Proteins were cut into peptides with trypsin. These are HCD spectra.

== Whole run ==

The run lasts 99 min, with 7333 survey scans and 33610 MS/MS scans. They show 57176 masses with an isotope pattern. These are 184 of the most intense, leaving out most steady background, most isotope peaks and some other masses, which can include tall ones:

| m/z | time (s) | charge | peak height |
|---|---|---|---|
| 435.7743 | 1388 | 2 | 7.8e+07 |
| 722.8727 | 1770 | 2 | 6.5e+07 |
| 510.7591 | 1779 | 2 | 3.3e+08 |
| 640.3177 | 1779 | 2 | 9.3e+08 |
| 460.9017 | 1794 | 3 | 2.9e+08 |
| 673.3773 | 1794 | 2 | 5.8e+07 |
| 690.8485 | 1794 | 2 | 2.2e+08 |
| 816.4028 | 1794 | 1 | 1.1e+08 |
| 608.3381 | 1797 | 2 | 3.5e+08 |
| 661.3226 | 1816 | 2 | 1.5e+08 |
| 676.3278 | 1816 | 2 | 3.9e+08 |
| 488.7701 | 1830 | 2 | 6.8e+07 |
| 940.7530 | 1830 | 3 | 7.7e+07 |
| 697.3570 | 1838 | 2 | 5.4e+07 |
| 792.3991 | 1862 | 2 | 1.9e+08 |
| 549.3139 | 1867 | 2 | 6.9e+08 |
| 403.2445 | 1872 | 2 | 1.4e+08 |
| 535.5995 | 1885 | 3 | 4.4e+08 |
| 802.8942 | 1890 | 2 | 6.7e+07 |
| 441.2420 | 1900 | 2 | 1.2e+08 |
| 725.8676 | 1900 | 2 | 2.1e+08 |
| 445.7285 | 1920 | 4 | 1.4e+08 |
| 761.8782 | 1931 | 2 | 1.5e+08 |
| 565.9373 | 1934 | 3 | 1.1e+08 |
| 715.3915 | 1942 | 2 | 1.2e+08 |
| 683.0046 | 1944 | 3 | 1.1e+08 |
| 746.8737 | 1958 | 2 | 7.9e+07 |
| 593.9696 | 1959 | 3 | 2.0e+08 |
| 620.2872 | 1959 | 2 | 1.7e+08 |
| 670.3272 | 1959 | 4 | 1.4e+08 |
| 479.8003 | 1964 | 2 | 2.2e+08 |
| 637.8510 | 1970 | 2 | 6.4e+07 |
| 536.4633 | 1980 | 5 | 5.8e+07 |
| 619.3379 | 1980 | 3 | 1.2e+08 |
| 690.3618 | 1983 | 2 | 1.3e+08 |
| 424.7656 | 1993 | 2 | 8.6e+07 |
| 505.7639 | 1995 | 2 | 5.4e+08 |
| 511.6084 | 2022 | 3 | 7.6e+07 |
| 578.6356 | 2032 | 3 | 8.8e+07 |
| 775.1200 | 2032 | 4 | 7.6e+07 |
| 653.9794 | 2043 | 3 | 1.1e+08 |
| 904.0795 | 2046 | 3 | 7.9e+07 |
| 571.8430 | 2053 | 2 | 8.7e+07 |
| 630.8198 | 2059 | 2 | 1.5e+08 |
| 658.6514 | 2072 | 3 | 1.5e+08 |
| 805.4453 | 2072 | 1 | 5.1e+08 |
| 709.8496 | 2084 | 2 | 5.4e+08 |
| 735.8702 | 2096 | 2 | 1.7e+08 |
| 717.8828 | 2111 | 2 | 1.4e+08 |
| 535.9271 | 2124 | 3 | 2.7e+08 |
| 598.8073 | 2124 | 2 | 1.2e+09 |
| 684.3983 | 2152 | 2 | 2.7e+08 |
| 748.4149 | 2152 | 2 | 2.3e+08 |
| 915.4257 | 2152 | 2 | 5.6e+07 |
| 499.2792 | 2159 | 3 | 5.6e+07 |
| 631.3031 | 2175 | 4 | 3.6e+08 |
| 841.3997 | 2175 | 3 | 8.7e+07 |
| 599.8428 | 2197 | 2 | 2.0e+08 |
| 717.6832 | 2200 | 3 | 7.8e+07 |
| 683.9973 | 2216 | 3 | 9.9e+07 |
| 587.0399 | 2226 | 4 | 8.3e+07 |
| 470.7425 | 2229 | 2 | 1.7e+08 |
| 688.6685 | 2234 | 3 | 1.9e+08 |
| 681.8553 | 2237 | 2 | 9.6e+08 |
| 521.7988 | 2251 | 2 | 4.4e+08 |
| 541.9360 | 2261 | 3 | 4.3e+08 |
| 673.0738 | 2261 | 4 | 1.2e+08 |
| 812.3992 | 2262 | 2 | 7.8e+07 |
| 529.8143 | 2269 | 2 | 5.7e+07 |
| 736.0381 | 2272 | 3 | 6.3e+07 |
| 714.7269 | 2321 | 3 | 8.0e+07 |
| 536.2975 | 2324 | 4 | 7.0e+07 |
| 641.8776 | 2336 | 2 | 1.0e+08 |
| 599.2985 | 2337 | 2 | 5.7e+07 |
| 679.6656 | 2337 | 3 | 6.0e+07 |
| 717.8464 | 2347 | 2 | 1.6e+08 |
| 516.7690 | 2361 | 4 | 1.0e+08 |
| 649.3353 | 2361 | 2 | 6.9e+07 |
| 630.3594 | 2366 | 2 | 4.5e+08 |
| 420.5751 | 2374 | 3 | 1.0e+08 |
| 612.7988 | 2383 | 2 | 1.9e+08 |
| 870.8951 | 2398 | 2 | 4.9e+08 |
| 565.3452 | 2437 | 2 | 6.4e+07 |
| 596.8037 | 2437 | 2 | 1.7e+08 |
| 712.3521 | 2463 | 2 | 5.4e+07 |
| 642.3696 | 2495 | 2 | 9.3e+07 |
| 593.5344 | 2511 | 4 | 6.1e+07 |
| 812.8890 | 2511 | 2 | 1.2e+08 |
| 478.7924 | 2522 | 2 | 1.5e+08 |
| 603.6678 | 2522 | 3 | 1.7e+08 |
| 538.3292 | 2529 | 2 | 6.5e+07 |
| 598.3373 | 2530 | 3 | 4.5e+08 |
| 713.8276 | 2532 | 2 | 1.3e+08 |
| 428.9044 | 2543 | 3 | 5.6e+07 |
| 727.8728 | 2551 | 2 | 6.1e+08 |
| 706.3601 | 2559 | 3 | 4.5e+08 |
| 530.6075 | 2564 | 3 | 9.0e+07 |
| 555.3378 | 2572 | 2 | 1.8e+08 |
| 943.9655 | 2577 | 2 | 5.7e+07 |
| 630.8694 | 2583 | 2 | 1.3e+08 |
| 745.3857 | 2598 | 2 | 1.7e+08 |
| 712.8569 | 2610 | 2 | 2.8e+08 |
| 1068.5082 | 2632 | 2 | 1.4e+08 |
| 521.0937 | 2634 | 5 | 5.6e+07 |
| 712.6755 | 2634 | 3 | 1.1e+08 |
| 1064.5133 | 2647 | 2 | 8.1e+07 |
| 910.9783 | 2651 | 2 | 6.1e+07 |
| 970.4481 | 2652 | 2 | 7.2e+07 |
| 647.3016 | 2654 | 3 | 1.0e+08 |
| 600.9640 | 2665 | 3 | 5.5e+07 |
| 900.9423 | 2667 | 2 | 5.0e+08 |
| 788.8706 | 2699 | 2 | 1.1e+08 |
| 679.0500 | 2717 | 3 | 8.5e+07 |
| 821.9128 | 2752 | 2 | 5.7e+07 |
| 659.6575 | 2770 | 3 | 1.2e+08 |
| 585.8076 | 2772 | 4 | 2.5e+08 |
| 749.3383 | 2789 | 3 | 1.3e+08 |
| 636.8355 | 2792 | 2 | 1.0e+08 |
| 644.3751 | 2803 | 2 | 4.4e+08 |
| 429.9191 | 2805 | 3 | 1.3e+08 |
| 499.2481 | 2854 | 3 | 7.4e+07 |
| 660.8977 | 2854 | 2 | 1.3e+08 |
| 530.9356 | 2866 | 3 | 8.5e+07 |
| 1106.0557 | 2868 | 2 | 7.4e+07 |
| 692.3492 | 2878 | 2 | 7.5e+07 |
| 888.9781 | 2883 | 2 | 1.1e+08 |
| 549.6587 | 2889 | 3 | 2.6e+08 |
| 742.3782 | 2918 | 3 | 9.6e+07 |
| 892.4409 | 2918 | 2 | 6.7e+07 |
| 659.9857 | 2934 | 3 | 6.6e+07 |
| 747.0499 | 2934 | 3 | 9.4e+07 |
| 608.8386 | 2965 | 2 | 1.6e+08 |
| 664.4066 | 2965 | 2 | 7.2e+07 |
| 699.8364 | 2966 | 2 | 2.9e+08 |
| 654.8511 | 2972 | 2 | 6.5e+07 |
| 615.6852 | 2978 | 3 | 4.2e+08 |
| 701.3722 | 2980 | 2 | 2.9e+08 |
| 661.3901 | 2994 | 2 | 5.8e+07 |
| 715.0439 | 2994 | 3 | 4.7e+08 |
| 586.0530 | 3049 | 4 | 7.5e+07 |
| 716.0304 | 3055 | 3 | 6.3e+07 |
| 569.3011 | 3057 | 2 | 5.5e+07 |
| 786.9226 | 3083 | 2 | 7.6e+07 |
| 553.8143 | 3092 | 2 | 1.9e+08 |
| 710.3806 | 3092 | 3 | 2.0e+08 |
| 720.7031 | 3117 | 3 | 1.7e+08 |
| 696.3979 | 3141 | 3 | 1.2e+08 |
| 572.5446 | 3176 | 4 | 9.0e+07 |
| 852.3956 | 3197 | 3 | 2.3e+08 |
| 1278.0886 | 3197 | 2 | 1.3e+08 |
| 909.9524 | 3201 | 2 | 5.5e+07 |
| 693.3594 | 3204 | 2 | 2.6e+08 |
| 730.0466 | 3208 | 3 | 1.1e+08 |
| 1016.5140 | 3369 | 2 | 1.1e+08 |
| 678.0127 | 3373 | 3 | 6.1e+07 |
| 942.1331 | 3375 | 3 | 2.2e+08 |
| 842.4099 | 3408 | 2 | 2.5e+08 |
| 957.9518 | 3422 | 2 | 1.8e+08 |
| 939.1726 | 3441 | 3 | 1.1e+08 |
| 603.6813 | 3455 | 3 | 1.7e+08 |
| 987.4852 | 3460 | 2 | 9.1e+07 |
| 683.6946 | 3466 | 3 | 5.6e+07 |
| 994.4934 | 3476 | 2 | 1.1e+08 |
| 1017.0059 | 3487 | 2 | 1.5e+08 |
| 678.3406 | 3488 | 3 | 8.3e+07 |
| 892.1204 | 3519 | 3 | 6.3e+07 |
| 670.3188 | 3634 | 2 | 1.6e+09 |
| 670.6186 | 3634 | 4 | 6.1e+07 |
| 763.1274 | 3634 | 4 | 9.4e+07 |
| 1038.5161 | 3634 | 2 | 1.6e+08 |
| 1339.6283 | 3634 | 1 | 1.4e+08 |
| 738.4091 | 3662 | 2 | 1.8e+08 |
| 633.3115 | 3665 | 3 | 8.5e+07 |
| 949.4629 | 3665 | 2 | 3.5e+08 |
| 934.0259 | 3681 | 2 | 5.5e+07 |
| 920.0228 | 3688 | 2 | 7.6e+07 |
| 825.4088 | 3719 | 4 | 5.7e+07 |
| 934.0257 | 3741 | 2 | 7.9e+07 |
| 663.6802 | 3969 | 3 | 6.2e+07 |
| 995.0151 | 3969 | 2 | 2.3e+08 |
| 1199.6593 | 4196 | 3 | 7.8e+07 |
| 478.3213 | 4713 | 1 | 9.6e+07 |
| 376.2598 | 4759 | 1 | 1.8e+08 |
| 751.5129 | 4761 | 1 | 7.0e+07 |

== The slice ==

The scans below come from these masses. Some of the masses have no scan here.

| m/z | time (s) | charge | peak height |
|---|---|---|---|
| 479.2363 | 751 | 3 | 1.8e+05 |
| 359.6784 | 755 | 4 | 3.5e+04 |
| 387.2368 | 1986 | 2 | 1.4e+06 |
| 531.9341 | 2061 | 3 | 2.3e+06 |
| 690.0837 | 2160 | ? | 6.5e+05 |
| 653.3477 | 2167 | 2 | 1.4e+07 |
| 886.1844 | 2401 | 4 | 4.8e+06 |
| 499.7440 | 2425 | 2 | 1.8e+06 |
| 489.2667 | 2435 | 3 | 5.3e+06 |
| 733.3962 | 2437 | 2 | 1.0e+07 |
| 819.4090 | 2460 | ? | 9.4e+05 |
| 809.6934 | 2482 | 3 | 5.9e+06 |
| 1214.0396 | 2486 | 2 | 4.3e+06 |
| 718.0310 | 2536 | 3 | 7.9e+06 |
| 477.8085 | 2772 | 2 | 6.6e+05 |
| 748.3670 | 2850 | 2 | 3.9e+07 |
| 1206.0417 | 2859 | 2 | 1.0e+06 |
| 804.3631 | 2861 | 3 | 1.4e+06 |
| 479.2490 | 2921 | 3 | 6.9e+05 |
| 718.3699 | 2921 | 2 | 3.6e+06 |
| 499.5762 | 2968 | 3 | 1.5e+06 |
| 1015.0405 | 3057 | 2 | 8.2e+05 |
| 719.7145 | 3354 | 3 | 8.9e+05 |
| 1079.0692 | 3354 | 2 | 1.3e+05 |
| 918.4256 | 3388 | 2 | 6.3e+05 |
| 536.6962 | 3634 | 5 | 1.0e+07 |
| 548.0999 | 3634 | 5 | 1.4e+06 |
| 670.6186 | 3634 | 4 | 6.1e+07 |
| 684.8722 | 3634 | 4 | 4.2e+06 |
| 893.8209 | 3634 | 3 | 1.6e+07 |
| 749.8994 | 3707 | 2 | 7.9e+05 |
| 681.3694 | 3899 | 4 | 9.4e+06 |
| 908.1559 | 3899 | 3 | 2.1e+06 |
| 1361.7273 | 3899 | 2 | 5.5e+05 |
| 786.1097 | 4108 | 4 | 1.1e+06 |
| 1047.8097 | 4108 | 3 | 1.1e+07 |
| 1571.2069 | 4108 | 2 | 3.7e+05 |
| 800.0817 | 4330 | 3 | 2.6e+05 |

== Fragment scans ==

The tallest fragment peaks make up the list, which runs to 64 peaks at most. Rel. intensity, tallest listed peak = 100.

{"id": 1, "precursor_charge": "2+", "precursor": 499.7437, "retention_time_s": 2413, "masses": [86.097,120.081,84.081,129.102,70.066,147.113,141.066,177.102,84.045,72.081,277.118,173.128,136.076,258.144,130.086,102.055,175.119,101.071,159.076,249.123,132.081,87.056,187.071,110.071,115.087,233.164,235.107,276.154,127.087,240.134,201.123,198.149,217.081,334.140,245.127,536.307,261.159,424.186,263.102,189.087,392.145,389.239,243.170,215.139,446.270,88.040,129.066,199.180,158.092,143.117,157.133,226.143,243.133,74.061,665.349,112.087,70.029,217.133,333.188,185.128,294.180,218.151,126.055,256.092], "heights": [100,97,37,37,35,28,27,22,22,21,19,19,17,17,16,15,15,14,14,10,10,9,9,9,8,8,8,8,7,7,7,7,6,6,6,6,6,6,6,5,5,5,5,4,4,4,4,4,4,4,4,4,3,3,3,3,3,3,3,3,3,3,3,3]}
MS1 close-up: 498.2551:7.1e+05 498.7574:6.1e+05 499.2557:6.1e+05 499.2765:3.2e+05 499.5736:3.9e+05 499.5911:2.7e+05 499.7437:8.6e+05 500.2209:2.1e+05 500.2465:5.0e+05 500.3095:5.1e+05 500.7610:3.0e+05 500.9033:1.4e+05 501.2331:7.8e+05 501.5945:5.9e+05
Likeliest peptide: ADFEFLEK
Match confidence: firm
Interpreted peaks: 84.045 [immonium E-18] | 84.081 [immonium K-17] | 86.097 [immonium L/I] | 88.040 [immonium D] | 102.055 [immonium E] | 120.081 [immonium F] | 129.102 [y1-18] | 130.086 [y1-17] | 147.113 [y1] | 159.076 [a2] | 187.071 [b2] | 258.144 [y2-18] | 276.154 [y2] | 334.140 [b3] | 389.239 [y3] | 392.145 [int. DFE] | 424.186 [int. FEF] | 536.307 [y4] | 665.349 [y5]

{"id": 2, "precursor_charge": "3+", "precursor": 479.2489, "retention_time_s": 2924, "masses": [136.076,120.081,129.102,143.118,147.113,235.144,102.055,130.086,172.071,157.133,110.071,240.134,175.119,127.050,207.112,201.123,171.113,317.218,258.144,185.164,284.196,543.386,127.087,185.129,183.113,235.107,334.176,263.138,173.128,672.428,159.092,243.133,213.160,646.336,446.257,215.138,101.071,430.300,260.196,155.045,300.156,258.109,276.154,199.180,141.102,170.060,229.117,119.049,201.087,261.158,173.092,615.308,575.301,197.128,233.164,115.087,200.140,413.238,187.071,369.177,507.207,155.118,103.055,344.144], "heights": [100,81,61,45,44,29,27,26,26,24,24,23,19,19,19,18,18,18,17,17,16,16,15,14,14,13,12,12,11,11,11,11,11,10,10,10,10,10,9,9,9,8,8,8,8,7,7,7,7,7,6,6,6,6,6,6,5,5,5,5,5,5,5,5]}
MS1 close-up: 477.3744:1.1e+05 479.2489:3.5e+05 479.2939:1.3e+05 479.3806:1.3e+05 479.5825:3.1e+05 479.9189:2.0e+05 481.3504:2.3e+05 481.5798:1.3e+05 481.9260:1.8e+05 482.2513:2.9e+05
Likeliest peptide: AVYVEDIAEGLEK
Match confidence: firm
Interpreted peaks: 102.055 [immonium E] | 129.102 [y1-18] | 130.086 [y1-17] | 136.076 [immonium Y] | 143.118 [a2] | 147.113 [y1] | 171.113 [b2] | 258.109 [int. AEG] | 258.144 [y2-18] | 276.154 [y2] | 300.156 [int. DIA] | 334.176 [b3] | 344.144 [int. VED] | 446.257 [y4] | 507.207 [int. YVED] | 575.301 [y5] | 646.336 [y6]

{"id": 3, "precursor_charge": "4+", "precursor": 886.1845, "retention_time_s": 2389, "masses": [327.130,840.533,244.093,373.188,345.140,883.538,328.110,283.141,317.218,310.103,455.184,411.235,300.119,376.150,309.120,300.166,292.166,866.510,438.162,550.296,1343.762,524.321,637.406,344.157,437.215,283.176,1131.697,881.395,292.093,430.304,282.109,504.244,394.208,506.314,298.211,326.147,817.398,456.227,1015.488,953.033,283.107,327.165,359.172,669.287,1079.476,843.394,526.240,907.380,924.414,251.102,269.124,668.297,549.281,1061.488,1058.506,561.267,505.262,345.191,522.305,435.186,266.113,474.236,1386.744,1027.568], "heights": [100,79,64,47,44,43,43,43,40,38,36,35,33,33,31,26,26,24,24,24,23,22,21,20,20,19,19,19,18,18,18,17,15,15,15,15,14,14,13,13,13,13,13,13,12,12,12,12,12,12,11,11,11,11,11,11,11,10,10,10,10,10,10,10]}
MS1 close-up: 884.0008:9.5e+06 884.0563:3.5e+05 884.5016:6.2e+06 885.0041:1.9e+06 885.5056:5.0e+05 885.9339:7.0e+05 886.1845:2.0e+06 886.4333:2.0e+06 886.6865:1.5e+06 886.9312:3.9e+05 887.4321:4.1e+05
Likeliest peptide: no reliable match

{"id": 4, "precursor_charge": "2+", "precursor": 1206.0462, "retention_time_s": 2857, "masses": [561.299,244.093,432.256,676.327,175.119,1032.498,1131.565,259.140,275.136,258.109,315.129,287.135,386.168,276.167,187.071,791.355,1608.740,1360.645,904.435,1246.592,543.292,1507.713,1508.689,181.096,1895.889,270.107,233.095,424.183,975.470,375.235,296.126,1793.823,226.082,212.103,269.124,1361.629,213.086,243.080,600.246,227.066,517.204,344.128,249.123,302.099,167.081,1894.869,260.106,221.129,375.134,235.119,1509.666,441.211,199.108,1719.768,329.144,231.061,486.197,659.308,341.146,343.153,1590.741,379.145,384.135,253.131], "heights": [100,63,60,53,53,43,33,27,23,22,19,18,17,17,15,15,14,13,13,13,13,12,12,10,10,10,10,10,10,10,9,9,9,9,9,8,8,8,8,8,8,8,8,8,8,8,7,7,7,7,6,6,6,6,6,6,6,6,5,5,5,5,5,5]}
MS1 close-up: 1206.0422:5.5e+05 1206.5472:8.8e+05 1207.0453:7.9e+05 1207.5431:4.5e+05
Likeliest peptide: AADQMTGQTFNDVGALDDEGVTR
Match confidence: firm
Interpreted peaks: 175.119 [y1] | 187.071 [int. AD] | 221.129 [int. TF-28] | 231.061 [int. DD] | 233.095 [int. MT] | 244.093 [int. DQ] | 249.123 [int. TF] | 258.109 [b3] | 259.140 [y2-17] | 260.106 [int. QM] | 269.124 [int. TGQ-18] | 276.167 [y2] | 287.135 [int. TGQ] | 302.099 [int. DEG] | 315.129 [int. ADQ] | 329.144 [int. NDV] | 375.134 [int. DQM] | 375.235 [y3] | 386.168 [b4] | 432.256 [y4] | 517.204 [b5] | 543.292 [y5-18] | 561.299 [y5] | 600.246 [b6-18] | 676.327 [y6] | 791.355 [y7] | 904.435 [y8] | 975.470 [y9] | 1032.498 [y10] | 1131.565 [y11] | 1246.592 [y12] | 1360.645 [y13] | 1507.713 [y14] | 1590.741 [y15-18] | 1608.740 [y15] | 1719.768 [y16-17] | 1793.823 [y17] | 1894.869 [y18]

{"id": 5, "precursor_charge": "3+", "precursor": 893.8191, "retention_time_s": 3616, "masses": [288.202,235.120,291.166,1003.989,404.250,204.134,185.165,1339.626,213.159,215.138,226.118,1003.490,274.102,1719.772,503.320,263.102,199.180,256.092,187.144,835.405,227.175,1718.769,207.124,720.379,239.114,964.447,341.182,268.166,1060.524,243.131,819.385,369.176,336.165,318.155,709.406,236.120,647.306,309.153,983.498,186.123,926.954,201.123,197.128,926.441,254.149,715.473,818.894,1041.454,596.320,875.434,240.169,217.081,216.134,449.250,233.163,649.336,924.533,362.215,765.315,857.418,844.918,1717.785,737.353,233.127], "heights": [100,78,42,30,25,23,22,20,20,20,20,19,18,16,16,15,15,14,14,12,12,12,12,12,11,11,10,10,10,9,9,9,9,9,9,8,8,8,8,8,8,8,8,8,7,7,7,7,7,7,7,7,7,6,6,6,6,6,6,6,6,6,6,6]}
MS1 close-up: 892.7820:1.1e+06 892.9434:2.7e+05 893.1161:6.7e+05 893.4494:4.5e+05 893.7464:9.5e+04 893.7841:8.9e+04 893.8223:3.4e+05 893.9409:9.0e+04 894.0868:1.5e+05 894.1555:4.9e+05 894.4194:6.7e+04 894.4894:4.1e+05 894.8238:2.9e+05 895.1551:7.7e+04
Likeliest peptide: SKPHTIFLPQHTDADYILVVLSGK
Match confidence: good
Interpreted peaks: 186.123 [y2-18] | 204.134 [y2] | 216.134 [b2] | 291.166 [y3] | 404.250 [y4] | 503.320 [y5] | 715.473 [y7] | 844.918 [b15^2] | 924.533 [b8] | 926.441 [b16^2]

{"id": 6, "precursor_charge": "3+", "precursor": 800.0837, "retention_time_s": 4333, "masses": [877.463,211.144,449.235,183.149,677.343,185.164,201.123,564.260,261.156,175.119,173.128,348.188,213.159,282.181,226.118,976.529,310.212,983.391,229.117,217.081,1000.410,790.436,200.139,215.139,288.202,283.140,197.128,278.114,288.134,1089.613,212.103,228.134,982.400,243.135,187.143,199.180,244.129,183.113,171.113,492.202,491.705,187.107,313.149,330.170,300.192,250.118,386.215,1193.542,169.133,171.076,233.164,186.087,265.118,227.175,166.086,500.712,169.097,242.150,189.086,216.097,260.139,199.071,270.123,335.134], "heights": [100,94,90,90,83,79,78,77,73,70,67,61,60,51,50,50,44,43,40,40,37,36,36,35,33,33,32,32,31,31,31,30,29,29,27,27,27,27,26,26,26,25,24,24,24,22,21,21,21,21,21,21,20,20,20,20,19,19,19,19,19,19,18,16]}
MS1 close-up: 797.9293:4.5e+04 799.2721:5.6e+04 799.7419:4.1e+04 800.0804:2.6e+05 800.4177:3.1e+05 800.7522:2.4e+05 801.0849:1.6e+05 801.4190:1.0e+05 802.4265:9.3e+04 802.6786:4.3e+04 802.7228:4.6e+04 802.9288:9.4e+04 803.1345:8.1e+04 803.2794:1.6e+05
Likeliest peptide: WTYNYGNTPLVIVSLLDTSNK
Match confidence: firm
Interpreted peaks: 166.086 [y3-17^2] | 244.129 [y2-17] | 260.139 [a2] | 261.156 [y2] | 270.123 [b2-18] | 282.181 [int. IVS-18] | 288.134 [b2] | 300.192 [int. IVS] | 310.212 [int. PLV] | 313.149 [int. NTP] | 330.170 [y6-18^2] | 335.134 [int. NYG] | 348.188 [y3] | 449.235 [y4] | 564.260 [y5] | 677.343 [y6] | 790.436 [y7] | 877.463 [y8] | 976.529 [y9] | 982.400 [b8-18] | 983.391 [b8-17] | 1000.410 [b8] | 1089.613 [y10]

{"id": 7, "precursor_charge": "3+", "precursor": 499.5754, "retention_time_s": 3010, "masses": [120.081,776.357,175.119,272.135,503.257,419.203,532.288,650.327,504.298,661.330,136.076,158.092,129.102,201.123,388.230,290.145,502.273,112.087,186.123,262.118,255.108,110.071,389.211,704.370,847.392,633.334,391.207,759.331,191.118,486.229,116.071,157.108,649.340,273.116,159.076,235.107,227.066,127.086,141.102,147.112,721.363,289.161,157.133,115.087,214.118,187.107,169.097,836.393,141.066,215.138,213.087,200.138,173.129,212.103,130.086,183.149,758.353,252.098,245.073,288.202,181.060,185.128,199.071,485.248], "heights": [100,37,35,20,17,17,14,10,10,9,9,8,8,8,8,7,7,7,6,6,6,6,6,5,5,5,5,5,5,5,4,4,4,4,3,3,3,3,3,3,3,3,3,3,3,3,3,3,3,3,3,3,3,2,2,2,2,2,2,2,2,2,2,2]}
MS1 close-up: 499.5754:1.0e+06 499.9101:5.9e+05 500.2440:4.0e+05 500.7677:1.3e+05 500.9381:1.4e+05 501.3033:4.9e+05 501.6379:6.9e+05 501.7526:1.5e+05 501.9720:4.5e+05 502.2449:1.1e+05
Likeliest peptide: RDFLEDAFNVN[Deamidated]R
Match confidence: good
Interpreted peaks: 112.087 [immonium R-17] | 120.081 [immonium F] | 157.108 [y1-18] | 158.092 [y1-17] | 175.119 [y1] | 186.123 [int. NV-28] | 214.118 [int. NV] | 255.108 [b2-17] | 262.118 [int. FN] | 272.135 [b2] | 273.116 [y2-17] | 290.145 [y2] | 389.211 [y3] | 391.207 [a3] | 419.203 [b3] | 485.248 [y4-18] | 486.229 [y4-17] | 503.257 [y4] | 532.288 [b4] | 633.334 [a5] | 650.327 [y5] | 661.330 [b5] | 721.363 [y6] | 758.353 [b6-18] | 759.331 [b6-17] | 776.357 [b6] | 836.393 [y7] | 847.392 [b7]

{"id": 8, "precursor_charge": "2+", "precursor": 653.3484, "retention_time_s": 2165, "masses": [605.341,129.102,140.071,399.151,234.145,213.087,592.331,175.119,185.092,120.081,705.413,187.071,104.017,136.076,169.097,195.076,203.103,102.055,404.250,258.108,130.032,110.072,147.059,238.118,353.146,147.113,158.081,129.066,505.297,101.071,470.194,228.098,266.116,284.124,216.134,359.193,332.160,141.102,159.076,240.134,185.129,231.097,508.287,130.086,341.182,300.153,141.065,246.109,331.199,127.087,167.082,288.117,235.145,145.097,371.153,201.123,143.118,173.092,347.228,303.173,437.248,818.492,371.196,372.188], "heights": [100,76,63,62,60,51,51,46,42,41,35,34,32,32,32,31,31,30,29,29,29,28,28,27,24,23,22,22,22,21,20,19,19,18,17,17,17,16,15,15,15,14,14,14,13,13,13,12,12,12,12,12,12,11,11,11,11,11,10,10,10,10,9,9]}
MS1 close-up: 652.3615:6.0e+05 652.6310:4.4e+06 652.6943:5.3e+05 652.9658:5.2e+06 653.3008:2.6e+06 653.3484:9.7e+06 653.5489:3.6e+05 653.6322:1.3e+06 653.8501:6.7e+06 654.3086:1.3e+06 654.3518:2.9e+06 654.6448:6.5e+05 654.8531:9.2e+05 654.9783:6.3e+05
Likeliest peptide: ETADALISTGLSK
Match confidence: fair
Also possible: ETADAIISTGLSK - speculative
Mass alone cannot separate the I and L versions.
Interpreted peaks, assuming the first: 102.055 [a1] | 129.102 [y1-18] | 130.086 [y1-17] | 147.113 [y1] | 203.103 [a2] | 213.087 [b2-18] | 216.134 [y2-18] | 228.098 [int. STG-18] | 231.097 [b2] | 234.145 [y2] | 246.109 [int. STG] | 258.108 [int. ADA] | 284.124 [b3-18] | 288.117 [int. TAD] | 300.153 [int. DAL] | 347.228 [y3] | 359.193 [int. ISTG] | 399.151 [b4-18] | 404.250 [y4] | 505.297 [y5] | 592.331 [y6] | 705.413 [y7] | 818.492 [y8]

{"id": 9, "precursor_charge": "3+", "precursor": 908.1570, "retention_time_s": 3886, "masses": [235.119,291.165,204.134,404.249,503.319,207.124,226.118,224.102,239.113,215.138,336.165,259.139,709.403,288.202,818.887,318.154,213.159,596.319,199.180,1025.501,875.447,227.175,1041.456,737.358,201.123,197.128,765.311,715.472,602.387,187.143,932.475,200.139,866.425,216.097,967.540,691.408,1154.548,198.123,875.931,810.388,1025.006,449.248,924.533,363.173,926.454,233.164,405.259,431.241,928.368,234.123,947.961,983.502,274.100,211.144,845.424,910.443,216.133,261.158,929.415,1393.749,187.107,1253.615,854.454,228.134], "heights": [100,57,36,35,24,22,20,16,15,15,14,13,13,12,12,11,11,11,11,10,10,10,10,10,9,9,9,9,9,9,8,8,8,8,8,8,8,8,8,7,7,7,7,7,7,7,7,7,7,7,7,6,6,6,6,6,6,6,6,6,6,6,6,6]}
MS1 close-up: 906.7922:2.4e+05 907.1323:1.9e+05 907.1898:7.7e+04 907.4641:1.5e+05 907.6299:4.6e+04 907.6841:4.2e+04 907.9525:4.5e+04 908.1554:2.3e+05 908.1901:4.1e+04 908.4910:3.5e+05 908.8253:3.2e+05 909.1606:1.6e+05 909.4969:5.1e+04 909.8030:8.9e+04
Relative to scan 5, the neutral mass is about 43.01 Da heavier. Recurring here: that scan's y2, y3, y4, y5 and y7. Shifted by that mass, divided by the ion's charge: scan 5's b8 to 967.540, b15^2 to 866.425, b16^2 to 947.961.
Likeliest peptide: SK[Carbamyl]PHTIFLPQHTDADYILVVLSGK
Match confidence: fair
Also possible: [Carbamyl]-SKPHTIFLPQHTDADYILVVLSGK - speculative
The doubt is over which residue is modified.
Interpreted peaks, assuming the first: 187.107 [y2-17] | 204.134 [y2] | 259.139 [b2] | 291.165 [y3] | 318.154 [int. PHT-18] | 336.165 [int. PHT] | 404.249 [y4] | 449.248 [int. PHTI] | 503.319 [y5] | 596.319 [int. PHTIF] | 602.387 [y6] | 709.403 [int. PHTIFL] | 715.472 [y7] | 854.454 [b7] | 866.425 [b15^2] | 947.961 [b16^2] | 967.540 [b8] | 1393.749 [y13]

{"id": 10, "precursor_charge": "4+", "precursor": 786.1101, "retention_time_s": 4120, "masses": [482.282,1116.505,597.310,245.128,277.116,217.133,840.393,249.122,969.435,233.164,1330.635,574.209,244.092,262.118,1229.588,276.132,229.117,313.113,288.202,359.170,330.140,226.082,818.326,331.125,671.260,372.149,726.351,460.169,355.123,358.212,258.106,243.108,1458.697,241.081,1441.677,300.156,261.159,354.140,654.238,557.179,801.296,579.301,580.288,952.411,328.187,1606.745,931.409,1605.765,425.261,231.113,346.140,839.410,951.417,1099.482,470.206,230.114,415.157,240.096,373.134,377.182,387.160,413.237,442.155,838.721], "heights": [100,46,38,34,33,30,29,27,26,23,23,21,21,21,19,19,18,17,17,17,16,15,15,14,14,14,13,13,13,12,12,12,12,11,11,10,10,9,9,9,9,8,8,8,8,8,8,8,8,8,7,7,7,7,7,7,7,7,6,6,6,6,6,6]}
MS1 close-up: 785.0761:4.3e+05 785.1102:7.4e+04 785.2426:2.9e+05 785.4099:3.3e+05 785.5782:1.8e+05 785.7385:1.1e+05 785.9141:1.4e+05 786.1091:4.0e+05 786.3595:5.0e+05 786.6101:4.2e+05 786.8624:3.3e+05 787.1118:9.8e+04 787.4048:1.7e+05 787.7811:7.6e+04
Likeliest peptide: SDQENPFIFESNQFQTLFENEN[Deamidated]GHIR
Match confidence: firm
Interpreted peaks: 217.133 [int. PF-28] | 230.114 [int. QT] | 233.164 [int. FI-28] | 240.096 [int. QE-18] | 243.108 [int. NQ] | 244.092 [int. DQ] | 245.128 [int. PF] | 249.122 [int. FE-28] | 258.106 [int. QE] | 261.159 [int. FI] | 276.132 [int. QF] | 277.116 [int. FE] | 288.202 [y2] | 313.113 [b3-18] | 330.140 [int. SNQ] | 331.125 [b3] | 354.140 [int. QEN-18] | 355.123 [int. DQE-18] | 358.212 [int. PFI] | 359.170 [int. NPF] | 372.149 [int. QEN] | 373.134 [int. DQE] | 377.182 [int. FQT] | 425.261 [y3] | 442.155 [b4-18] | 460.169 [b4] | 482.282 [y4] | 557.179 [b5-17] | 574.209 [b5] | 580.288 [y5-17] | 597.310 [y5] | 654.238 [b6-17] | 671.260 [b6] | 726.351 [y6] | 801.296 [b7-17] | 818.326 [b7] | 840.393 [y7] | 931.409 [b8] | 951.417 [y8-18] | 952.411 [y8-17] | 969.435 [y8] | 1099.482 [y9-17] | 1116.505 [y9] | 1229.588 [y10] | 1330.635 [y11] | 1441.677 [y12-17] | 1458.697 [y12] | 1605.765 [y13]

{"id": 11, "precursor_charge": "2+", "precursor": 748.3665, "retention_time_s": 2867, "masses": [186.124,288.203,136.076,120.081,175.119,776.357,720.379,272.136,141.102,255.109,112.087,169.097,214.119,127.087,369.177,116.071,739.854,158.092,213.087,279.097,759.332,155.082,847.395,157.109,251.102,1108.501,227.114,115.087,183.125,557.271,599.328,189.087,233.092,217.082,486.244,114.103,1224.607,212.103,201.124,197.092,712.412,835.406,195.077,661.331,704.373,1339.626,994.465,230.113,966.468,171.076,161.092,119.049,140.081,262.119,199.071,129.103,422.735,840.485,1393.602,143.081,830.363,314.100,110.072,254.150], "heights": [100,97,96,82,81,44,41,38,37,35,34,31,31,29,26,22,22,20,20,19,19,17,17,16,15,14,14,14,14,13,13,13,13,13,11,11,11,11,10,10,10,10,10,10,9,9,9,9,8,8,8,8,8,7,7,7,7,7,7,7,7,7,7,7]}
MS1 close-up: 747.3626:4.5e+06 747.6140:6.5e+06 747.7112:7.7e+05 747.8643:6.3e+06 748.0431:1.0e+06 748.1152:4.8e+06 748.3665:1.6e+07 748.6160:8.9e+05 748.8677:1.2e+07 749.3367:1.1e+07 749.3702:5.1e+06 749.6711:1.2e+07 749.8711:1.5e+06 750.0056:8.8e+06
Relative to scan 7, this peptide measures about 0.99 Da lighter. Recurring here: scan 7's b2, b5, b6, b7 and y1. Moved by the same mass: that scan's y6 to 720.379, y7 to 835.406.
Likeliest peptide: RDFLEDAFNVNR
Match confidence: firm
Interpreted peaks: 112.087 [immonium R-17] | 120.081 [immonium F] | 157.109 [y1-18] | 158.092 [y1-17] | 175.119 [y1] | 255.109 [b2-17] | 272.136 [b2] | 661.331 [b5] | 720.379 [y6] | 739.854 [precursor-17^2] | 759.332 [b6-17] | 776.357 [b6] | 830.363 [b7-17] | 835.406 [y7] | 847.395 [b7] | 966.468 [a8] | 994.465 [b8] | 1108.501 [b9] | 1224.607 [y10] | 1339.626 [y11]

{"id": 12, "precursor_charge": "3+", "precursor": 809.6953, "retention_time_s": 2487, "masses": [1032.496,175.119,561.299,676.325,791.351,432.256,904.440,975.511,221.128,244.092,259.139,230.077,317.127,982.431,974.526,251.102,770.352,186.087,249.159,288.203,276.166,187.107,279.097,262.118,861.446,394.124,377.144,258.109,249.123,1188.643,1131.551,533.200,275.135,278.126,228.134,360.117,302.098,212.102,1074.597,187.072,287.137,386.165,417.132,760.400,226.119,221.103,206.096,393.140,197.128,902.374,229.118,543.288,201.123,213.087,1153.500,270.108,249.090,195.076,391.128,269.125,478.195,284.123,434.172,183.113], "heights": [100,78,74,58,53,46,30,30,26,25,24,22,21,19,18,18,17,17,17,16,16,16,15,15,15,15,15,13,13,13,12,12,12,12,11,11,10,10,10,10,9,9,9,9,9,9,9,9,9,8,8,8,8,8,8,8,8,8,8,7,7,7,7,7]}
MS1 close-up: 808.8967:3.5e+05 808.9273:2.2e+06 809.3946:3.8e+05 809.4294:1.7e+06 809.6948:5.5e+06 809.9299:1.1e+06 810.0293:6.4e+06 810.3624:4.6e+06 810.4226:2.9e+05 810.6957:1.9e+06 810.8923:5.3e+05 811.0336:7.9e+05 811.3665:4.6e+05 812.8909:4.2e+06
Relative to scan 4, this peptide measures about 15.99 Da heavier. Recurring here: that scan's y1, y2, y4, y5, y6, y7, y8 and y10. Shifted by that mass: that scan's b5 to 533.200.
Likeliest peptide: AADQM[Oxidation]TGQTFNDVGALDDEGVTR
Match confidence: firm
Interpreted peaks: 175.119 [y1] | 183.113 [int. VT-18] | 186.087 [int. GQ] | 187.072 [int. AD] | 201.123 [int. VT] | 221.128 [int. TF-28] | 228.134 [int. VGA] | 229.118 [int. LD] | 230.077 [int. ND] | 244.092 [int. DQ] | 249.090 [int. M[Oxidation]T] | 249.123 [int. TF] | 258.109 [b3] | 259.139 [y2-17] | 262.118 [int. FN] | 269.125 [int. TGQ-18] | 276.166 [y2] | 287.137 [int. TGQ] | 302.098 [int. DEG] | 377.144 [int. FND] | 386.165 [b4] | 391.128 [int. DQM[Oxidation]] | 432.256 [y4] | 434.172 [int. QM[Oxidation]TG] | 478.195 [int. TFND] | 533.200 [b5] | 543.288 [y5-18] | 561.299 [y5] | 676.325 [y6] | 791.351 [y7] | 902.374 [b9-18] | 904.440 [y8] | 1032.496 [y10]

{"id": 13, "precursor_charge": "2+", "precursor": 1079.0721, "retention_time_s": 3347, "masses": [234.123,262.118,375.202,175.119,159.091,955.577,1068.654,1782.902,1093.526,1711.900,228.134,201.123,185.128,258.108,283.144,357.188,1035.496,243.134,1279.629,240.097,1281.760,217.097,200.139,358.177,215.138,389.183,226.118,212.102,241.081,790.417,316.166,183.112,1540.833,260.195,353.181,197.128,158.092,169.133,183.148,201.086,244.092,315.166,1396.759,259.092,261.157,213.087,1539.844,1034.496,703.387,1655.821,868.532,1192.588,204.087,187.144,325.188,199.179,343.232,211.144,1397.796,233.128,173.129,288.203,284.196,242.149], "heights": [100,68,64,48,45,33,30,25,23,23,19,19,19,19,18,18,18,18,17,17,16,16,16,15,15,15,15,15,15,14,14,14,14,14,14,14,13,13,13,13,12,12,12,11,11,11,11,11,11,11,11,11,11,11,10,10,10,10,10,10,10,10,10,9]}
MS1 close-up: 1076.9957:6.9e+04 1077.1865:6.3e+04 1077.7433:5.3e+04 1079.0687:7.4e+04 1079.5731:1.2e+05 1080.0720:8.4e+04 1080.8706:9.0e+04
Likeliest peptide: NFLAGEEDNVISQIQRPVK
Match confidence: good
Interpreted peaks: 234.123 [a2] | 240.097 [int. AGE-18] | 242.149 [int. LAG] | 258.108 [int. AGE] | 262.118 [b2] | 343.232 [y3] | 357.188 [b3-18] | 358.177 [b3-17] | 375.202 [b3] | 868.532 [y7] | 955.577 [y8] | 1068.654 [y9] | 1281.760 [y11] | 1711.900 [y15] | 1782.902 [y16]

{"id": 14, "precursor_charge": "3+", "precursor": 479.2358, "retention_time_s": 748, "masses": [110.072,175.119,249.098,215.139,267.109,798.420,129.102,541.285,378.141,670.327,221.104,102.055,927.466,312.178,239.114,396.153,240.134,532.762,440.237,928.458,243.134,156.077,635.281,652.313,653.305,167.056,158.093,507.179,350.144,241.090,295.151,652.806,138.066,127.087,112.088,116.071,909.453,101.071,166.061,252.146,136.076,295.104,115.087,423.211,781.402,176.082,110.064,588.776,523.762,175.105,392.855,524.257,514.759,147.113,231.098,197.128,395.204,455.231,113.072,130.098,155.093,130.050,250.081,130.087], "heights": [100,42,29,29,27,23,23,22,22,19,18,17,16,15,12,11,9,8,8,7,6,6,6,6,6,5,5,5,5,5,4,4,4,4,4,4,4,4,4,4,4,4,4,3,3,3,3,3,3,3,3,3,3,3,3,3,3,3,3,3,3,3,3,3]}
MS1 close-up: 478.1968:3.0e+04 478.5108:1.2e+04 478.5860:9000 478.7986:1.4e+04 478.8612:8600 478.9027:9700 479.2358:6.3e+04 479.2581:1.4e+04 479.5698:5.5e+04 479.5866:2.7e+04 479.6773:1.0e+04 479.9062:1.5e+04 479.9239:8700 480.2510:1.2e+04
Likeliest peptide: LEEHEKETQHR
Match confidence: firm
Interpreted peaks: 101.071 [immonium Q] | 102.055 [immonium E] | 110.072 [immonium H] | 112.088 [immonium R-17] | 158.093 [y1-17] | 175.119 [y1] | 215.139 [a2] | 231.098 [int. ET] | 239.114 [int. EH-28] | 243.134 [b2] | 249.098 [int. EH-18] | 267.109 [int. EH] | 295.151 [y2-17] | 312.178 [y2] | 378.141 [int. EEH-18] | 395.204 [int. HEK] | 396.153 [int. EEH] | 423.211 [y3-17] | 440.237 [y3] | 455.231 [y7-18^2] | 523.762 [y8-18^2] | 524.257 [y4-17] | 532.762 [y8^2] | 541.285 [y4] | 588.776 [y9-17^2] | 652.313 [y5-18] | 652.806 [y10-18^2] | 653.305 [y5-17] | 670.327 [y5] | 781.402 [y6-17] | 798.420 [y6] | 909.453 [y7-18] | 927.466 [y7]

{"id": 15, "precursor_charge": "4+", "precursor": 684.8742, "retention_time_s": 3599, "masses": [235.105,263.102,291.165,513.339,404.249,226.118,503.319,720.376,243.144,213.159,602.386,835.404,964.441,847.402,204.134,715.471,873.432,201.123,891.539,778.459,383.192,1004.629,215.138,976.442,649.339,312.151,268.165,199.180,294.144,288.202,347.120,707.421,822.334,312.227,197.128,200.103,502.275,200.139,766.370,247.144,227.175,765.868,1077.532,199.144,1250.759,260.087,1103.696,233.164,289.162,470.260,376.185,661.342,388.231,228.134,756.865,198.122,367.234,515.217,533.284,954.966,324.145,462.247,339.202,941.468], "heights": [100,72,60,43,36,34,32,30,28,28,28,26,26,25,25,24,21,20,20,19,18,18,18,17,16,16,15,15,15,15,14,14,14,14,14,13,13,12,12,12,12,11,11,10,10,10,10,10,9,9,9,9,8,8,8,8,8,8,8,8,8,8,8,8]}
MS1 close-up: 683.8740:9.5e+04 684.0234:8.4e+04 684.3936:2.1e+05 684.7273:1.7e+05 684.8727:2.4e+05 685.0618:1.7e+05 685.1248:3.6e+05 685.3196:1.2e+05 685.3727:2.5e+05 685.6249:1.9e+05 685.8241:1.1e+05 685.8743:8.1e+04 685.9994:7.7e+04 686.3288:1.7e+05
Likeliest peptide: no peptide assigned

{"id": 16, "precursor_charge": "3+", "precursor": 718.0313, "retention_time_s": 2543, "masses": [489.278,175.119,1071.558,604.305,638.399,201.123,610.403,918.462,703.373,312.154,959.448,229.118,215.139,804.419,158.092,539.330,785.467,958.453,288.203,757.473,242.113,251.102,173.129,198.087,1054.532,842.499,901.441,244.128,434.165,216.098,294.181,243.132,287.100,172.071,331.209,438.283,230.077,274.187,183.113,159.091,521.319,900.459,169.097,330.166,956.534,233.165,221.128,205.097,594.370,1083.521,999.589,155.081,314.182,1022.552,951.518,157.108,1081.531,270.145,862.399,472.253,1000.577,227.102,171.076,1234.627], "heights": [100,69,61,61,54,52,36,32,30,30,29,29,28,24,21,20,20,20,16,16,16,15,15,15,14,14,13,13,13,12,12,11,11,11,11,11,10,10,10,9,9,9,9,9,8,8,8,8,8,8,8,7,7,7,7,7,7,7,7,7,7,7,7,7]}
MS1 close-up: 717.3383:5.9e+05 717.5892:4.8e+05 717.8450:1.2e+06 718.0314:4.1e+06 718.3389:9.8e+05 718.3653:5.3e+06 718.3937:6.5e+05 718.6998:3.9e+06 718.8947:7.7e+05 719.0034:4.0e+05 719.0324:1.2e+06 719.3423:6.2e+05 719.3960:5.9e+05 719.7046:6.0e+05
Likeliest peptide: RPALTVFGNDYNTVDGTGVR
Match confidence: firm
Interpreted peaks: 157.108 [y1-18] | 158.092 [y1-17] | 169.097 [int. PA] | 172.071 [int. GN] | 173.129 [int. TV-28] | 175.119 [y1] | 183.113 [int. TV-18] | 198.087 [int. NT-18] | 201.123 [int. TV] | 205.097 [int. FG] | 215.139 [int. LT] | 216.098 [int. NT] | 230.077 [int. ND] | 274.187 [y2] | 287.100 [int. GND] | 314.182 [y3-17] | 331.209 [y3] | 434.165 [int. FGND] | 438.283 [b4] | 472.253 [y5-17] | 489.278 [y5] | 521.319 [b5-18] | 539.330 [b5] | 604.305 [y6] | 610.403 [a6] | 638.399 [b6] | 703.373 [y7] | 757.473 [a7] | 785.467 [b7] | 804.419 [y8] | 900.459 [y9-18] | 901.441 [y9-17] | 918.462 [y9] | 956.534 [b9] | 1054.532 [b10-17] | 1071.558 [b10] | 1081.531 [y10] | 1234.627 [b11]

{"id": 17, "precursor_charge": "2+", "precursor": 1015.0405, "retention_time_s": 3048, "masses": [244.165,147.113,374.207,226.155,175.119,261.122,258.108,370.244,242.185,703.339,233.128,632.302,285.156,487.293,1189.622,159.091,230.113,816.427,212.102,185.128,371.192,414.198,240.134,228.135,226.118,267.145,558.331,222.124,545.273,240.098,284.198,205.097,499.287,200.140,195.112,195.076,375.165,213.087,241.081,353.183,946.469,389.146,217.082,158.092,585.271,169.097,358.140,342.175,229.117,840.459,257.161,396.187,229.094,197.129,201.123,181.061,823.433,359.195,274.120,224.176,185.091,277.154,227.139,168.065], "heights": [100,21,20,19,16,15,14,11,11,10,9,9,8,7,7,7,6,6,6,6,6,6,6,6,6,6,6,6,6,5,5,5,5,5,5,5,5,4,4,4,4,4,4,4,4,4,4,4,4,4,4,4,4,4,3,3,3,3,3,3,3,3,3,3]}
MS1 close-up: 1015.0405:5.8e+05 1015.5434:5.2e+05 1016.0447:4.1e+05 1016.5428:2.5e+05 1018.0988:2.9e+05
Likeliest peptide: IKQELNNPYLLASWDPK
Match confidence: firm
Interpreted peaks: 147.113 [y1] | 159.091 [immonium W] | 185.091 [int. DP-28] | 185.128 [int. LA] | 200.140 [int. LN-28] | 212.102 [int. NP] | 213.087 [int. DP] | 224.176 [b2-18] | 226.155 [y2-18] | 227.139 [y2-17] | 228.135 [int. LN] | 229.094 [int. NN] | 230.113 [int. QE-28] | 233.128 [int. PY-28] | 240.098 [int. QE-18] | 242.185 [b2] | 244.165 [y2] | 257.161 [int. KQ] | 258.108 [int. QE] | 261.122 [int. PY] | 274.120 [int. SW] | 277.154 [int. YL] | 342.175 [int. LNN] | 353.183 [int. QEL-18] | 359.195 [y3] | 370.244 [b3] | 371.192 [int. QEL] | 374.207 [int. PYL] | 375.165 [int. NPY] | 389.146 [int. SWD] | 487.293 [int. PYLL] | 499.287 [b4] | 545.273 [y4] | 558.331 [int. PYLLA] | 632.302 [y5] | 703.339 [y6] | 816.427 [y7] | 823.433 [b7-17] | 840.459 [b7] | 1189.622 [y10]

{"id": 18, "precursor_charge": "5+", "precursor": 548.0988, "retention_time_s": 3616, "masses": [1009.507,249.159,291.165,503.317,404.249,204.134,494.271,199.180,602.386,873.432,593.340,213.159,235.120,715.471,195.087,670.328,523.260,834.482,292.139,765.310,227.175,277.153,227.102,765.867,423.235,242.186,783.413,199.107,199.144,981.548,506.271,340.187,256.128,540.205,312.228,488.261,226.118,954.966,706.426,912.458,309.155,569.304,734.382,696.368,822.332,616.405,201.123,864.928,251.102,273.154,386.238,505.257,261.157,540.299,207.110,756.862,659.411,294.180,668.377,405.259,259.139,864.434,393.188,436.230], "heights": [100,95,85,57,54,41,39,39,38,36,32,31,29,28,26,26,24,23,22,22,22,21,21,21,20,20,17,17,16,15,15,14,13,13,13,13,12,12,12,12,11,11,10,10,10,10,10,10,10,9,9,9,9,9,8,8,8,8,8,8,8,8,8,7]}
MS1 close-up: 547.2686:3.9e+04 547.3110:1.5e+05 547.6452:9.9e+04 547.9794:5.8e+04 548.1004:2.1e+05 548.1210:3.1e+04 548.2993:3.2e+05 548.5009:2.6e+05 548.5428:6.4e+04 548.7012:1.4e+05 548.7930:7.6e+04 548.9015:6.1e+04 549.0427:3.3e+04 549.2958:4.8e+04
Likeliest peptide: SK[Carbamidomethyl]PHTIFLPQHTDADYILVVLSGK
Match confidence: speculative
Also possible: SKPH[Carbamidomethyl]TIFLPQHTDADYILVVLSGK - speculative
The doubt is over which residue is modified.
Interpreted peaks, assuming the first: 204.134 [y2] | 256.128 [b2-17] | 273.154 [b2] | 291.165 [y3] | 312.228 [int. LVV] | 386.238 [y4-18] | 404.249 [y4] | 503.317 [y5] | 602.386 [y6] | 715.471 [y7] | 864.434 [b15-18^2] | 864.928 [b15-18^2+i] | 873.432 [b15^2] | 954.966 [b16^2] | 981.548 [b8]

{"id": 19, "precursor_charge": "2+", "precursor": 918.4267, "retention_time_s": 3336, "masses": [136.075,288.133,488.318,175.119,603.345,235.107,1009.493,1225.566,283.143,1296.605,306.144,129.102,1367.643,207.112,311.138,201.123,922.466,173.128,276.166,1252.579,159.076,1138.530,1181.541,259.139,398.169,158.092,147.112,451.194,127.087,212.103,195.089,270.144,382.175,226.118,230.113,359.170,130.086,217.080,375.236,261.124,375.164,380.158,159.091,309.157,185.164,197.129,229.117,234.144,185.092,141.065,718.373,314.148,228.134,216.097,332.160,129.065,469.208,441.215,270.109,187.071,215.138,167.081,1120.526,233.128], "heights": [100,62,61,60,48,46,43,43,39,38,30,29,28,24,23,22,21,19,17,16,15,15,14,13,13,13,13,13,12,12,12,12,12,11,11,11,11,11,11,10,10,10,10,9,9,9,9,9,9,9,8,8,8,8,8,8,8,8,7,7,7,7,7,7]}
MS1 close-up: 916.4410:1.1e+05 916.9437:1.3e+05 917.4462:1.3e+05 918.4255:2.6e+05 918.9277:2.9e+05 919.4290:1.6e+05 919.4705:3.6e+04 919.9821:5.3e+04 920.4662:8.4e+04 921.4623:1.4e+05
Likeliest peptide: ASFYAASESGFDDLVTR
Match confidence: firm
Interpreted peaks: 136.075 [immonium Y] | 141.065 [b2-18] | 158.092 [y1-17] | 159.076 [b2] | 173.128 [int. VT-28] | 175.119 [y1] | 201.123 [int. VT] | 207.112 [int. SF-28] | 212.103 [int. AAS-18] | 217.080 [int. SE] | 229.117 [int. DL] | 230.113 [int. AAS] | 235.107 [int. SF] | 259.139 [y2-17] | 276.166 [y2] | 283.143 [int. FY-28] | 288.133 [b3-18] | 306.144 [b3] | 311.138 [int. FY] | 375.236 [y3] | 380.158 [int. SFY-18] | 382.175 [int. FYA] | 398.169 [int. SFY] | 441.215 [a4] | 451.194 [b4-18] | 469.208 [b4] | 488.318 [y4] | 603.345 [y5] | 718.373 [y6] | 922.466 [y8] | 1009.493 [y9] | 1120.526 [y10-18] | 1138.530 [y10] | 1225.566 [y11] | 1296.605 [y12] | 1367.643 [y13]

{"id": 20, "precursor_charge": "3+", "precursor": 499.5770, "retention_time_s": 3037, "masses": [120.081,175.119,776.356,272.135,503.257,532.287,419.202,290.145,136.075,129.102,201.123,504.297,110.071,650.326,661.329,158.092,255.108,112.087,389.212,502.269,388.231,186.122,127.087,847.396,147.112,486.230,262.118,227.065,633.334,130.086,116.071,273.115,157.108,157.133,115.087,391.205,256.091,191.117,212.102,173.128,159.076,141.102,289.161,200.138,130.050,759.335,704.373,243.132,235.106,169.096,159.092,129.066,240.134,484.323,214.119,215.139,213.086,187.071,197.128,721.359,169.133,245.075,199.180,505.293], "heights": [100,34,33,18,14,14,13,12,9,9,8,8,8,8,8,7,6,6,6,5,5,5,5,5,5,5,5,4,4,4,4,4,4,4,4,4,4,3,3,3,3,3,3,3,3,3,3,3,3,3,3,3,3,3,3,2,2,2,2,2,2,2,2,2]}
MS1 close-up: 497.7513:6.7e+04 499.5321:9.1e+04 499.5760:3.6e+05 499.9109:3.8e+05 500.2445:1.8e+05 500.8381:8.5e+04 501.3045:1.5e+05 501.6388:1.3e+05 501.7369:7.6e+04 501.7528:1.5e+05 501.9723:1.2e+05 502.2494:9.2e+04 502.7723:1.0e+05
The same precursor as scan 7 and at about the same time. The peaks in common include scan 7's b6, b7, y1, y2, y3, y4, y5 and y6.
Likeliest peptide: RDFLEDAFNVN[Deamidated]R
Match confidence: good
Interpreted peaks: 112.087 [immonium R-17] | 120.081 [immonium F] | 157.108 [y1-18] | 158.092 [y1-17] | 159.076 [int. DA-28] | 175.119 [y1] | 186.122 [int. NV-28] | 187.071 [int. DA] | 214.119 [int. NV] | 215.139 [int. LE-28] | 227.065 [int. ED-18] | 243.132 [int. LE] | 245.075 [int. ED] | 255.108 [b2-17] | 262.118 [int. FN] | 272.135 [b2] | 290.145 [y2] | 389.212 [y3] | 391.205 [a3] | 419.202 [b3] | 486.230 [y4-17] | 503.257 [y4] | 532.287 [b4] | 633.334 [a5] | 650.326 [y5] | 661.329 [b5] | 721.359 [y6] | 759.335 [b6-17] | 776.356 [b6] | 847.396 [b7]

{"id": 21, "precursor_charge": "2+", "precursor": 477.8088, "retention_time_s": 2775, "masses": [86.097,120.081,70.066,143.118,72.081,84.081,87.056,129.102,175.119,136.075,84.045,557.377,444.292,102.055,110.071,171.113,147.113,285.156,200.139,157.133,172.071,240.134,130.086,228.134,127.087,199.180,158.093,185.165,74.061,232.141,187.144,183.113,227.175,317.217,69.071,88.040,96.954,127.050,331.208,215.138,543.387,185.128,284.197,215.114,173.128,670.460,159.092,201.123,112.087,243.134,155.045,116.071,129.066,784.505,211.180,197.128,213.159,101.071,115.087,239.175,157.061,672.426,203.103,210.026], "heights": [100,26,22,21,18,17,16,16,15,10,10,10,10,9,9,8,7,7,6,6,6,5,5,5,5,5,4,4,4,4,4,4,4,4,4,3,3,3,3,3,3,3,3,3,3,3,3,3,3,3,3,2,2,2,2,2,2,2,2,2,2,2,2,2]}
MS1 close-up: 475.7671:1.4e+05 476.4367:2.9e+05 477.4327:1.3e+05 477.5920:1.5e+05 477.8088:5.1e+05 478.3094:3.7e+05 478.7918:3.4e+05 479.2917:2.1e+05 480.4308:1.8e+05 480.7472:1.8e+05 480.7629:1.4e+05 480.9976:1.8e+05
Likeliest peptide: GLNLILVGR
Match confidence: firm
Interpreted peaks: 72.081 [immonium V] | 86.097 [immonium L/I] | 87.056 [immonium N] | 112.087 [immonium R-17] | 143.118 [a2] | 158.093 [y1-17] | 171.113 [b2] | 175.119 [y1] | 185.165 [int. LV-28] | 199.180 [int. LI-28] | 200.139 [int. LN-28] | 213.159 [int. LV] | 215.114 [y2-17] | 227.175 [int. LI] | 228.134 [int. LN] | 232.141 [y2] | 285.156 [b3] | 331.208 [y3] | 444.292 [y4] | 557.377 [y5] | 670.460 [y6] | 784.505 [y7]

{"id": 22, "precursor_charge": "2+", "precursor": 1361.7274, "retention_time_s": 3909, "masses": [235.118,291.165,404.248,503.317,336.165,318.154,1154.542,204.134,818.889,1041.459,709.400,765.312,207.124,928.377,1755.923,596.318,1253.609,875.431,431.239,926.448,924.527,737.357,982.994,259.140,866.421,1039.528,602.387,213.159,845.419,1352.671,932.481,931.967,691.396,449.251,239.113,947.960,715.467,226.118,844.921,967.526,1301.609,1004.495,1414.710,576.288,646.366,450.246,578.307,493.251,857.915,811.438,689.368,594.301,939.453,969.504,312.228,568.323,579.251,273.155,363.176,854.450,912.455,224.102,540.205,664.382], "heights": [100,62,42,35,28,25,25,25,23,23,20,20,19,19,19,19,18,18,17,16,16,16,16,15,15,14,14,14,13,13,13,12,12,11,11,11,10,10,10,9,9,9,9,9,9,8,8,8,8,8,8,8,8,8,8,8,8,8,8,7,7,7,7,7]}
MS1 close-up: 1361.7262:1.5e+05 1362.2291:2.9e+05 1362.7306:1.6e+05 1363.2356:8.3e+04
Against scan 5, this peptide measures about 43.00 Da heavier. Recurring here: that scan's y2, y3, y4, y5 and y7. Shifted by that mass, divided by the ion's charge: that scan's b2 to 259.140, b8 to 967.526, b15^2 to 866.421, b16^2 to 947.960.
Likeliest peptide: SK[Carbamyl]PHTIFLPQHTDADYILVVLSGK
Match confidence: good
Interpreted peaks: 204.134 [y2] | 259.140 [b2] | 273.155 [y3-18] | 291.165 [y3] | 312.228 [int. LVV] | 318.154 [int. PHT-18] | 336.165 [int. PHT] | 363.176 [int. PQH] | 404.248 [y4] | 449.251 [int. PHTI] | 493.251 [b4] | 503.317 [y5] | 576.288 [b5-18] | 579.251 [int. PQHTD] | 594.301 [b5] | 596.318 [int. PHTIF] | 602.387 [y6] | 689.368 [b6-18] | 709.400 [int. PHTIFL] | 715.467 [y7] | 854.450 [b7] | 857.915 [b15-17^2] | 866.421 [b15^2] | 939.453 [b16-17^2] | 947.960 [b16^2] | 967.526 [b8] | 1004.495 [b17^2] | 1755.923 [y16]

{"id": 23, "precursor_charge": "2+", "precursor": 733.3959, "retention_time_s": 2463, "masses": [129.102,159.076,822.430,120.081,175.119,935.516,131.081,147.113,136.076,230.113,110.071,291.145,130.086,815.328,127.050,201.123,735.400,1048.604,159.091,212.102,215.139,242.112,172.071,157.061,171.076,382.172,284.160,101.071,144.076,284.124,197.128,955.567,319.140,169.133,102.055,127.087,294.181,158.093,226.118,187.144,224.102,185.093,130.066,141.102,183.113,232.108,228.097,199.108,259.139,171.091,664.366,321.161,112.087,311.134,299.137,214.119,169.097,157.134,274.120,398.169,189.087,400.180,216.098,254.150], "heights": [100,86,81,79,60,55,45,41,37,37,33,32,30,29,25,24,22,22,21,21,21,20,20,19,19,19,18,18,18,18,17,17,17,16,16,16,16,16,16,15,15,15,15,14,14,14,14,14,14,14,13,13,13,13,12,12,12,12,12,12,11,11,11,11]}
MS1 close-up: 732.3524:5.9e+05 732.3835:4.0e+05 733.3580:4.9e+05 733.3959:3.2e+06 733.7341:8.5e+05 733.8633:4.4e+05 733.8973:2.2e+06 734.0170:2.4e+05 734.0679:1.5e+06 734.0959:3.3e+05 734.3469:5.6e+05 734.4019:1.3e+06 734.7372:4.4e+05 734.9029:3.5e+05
Likeliest peptide: SAASTLISASSTITR
Match confidence: firm
Interpreted peaks: 112.087 [immonium R-17] | 131.081 [a2] | 158.093 [y1-17] | 159.076 [b2] | 175.119 [y1] | 212.102 [b3-18] | 230.113 [b3] | 259.139 [y2-17] | 299.137 [b4-18] | 400.180 [b5-18] | 664.366 [y6] | 735.400 [y7] | 822.430 [y8] | 935.516 [y9] | 1048.604 [y10]

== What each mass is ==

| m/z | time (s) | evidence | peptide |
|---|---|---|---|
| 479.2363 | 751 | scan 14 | LEEHEKETQHR |
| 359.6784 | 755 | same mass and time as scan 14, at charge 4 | LEEHEKETQHR |
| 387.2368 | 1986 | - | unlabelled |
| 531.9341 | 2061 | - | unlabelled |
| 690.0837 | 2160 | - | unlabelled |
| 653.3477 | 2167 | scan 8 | ETADALISTGLSK (I or L uncertain) |
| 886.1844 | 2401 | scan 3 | unlabelled |
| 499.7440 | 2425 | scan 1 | ADFEFLEK |
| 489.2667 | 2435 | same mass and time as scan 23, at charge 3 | SAASTLISASSTITR |
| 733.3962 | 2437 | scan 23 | SAASTLISASSTITR |
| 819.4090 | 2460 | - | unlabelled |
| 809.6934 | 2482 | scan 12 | AADQM[Oxidation]TGQTFNDVGALDDEGVTR |
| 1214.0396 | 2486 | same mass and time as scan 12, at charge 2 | AADQM[Oxidation]TGQTFNDVGALDDEGVTR |
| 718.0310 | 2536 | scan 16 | RPALTVFGNDYNTVDGTGVR |
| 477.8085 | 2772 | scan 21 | GLNLILVGR |
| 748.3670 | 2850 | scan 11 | RDFLEDAFNVNR |
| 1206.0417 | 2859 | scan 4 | AADQMTGQTFNDVGALDDEGVTR |
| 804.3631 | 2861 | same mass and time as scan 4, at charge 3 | AADQMTGQTFNDVGALDDEGVTR |
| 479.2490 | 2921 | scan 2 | AVYVEDIAEGLEK |
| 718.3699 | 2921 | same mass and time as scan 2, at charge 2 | AVYVEDIAEGLEK |
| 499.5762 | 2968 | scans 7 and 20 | RDFLEDAFNVN[Deamidated]R |
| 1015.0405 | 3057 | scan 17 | IKQELNNPYLLASWDPK |
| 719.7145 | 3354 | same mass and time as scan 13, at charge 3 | NFLAGEEDNVISQIQRPVK |
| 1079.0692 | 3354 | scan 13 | NFLAGEEDNVISQIQRPVK |
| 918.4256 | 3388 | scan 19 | ASFYAASESGFDDLVTR |
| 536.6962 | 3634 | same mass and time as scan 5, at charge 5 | SKPHTIFLPQHTDADYILVVLSGK |
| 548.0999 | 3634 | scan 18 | SK[Carbamidomethyl]PHTIFLPQHTDADYILVVLSGK (only a guess) |
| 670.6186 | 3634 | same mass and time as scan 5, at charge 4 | SKPHTIFLPQHTDADYILVVLSGK |
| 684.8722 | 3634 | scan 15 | unlabelled |
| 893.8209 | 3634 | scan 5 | SKPHTIFLPQHTDADYILVVLSGK |
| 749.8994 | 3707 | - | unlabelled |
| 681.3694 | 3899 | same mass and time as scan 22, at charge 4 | SK[Carbamyl]PHTIFLPQHTDADYILVVLSGK |
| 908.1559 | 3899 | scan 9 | SK[Carbamyl]PHTIFLPQHTDADYILVVLSGK (uncertain) |
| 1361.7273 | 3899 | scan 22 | SK[Carbamyl]PHTIFLPQHTDADYILVVLSGK |
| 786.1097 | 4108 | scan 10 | SDQENPFIFESNQFQTLFENEN[Deamidated]GHIR |
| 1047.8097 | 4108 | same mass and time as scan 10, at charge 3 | SDQENPFIFESNQFQTLFENEN[Deamidated]GHIR |
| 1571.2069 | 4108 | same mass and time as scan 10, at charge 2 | SDQENPFIFESNQFQTLFENEN[Deamidated]GHIR |
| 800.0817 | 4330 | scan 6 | WTYNYGNTPLVIVSLLDTSNK |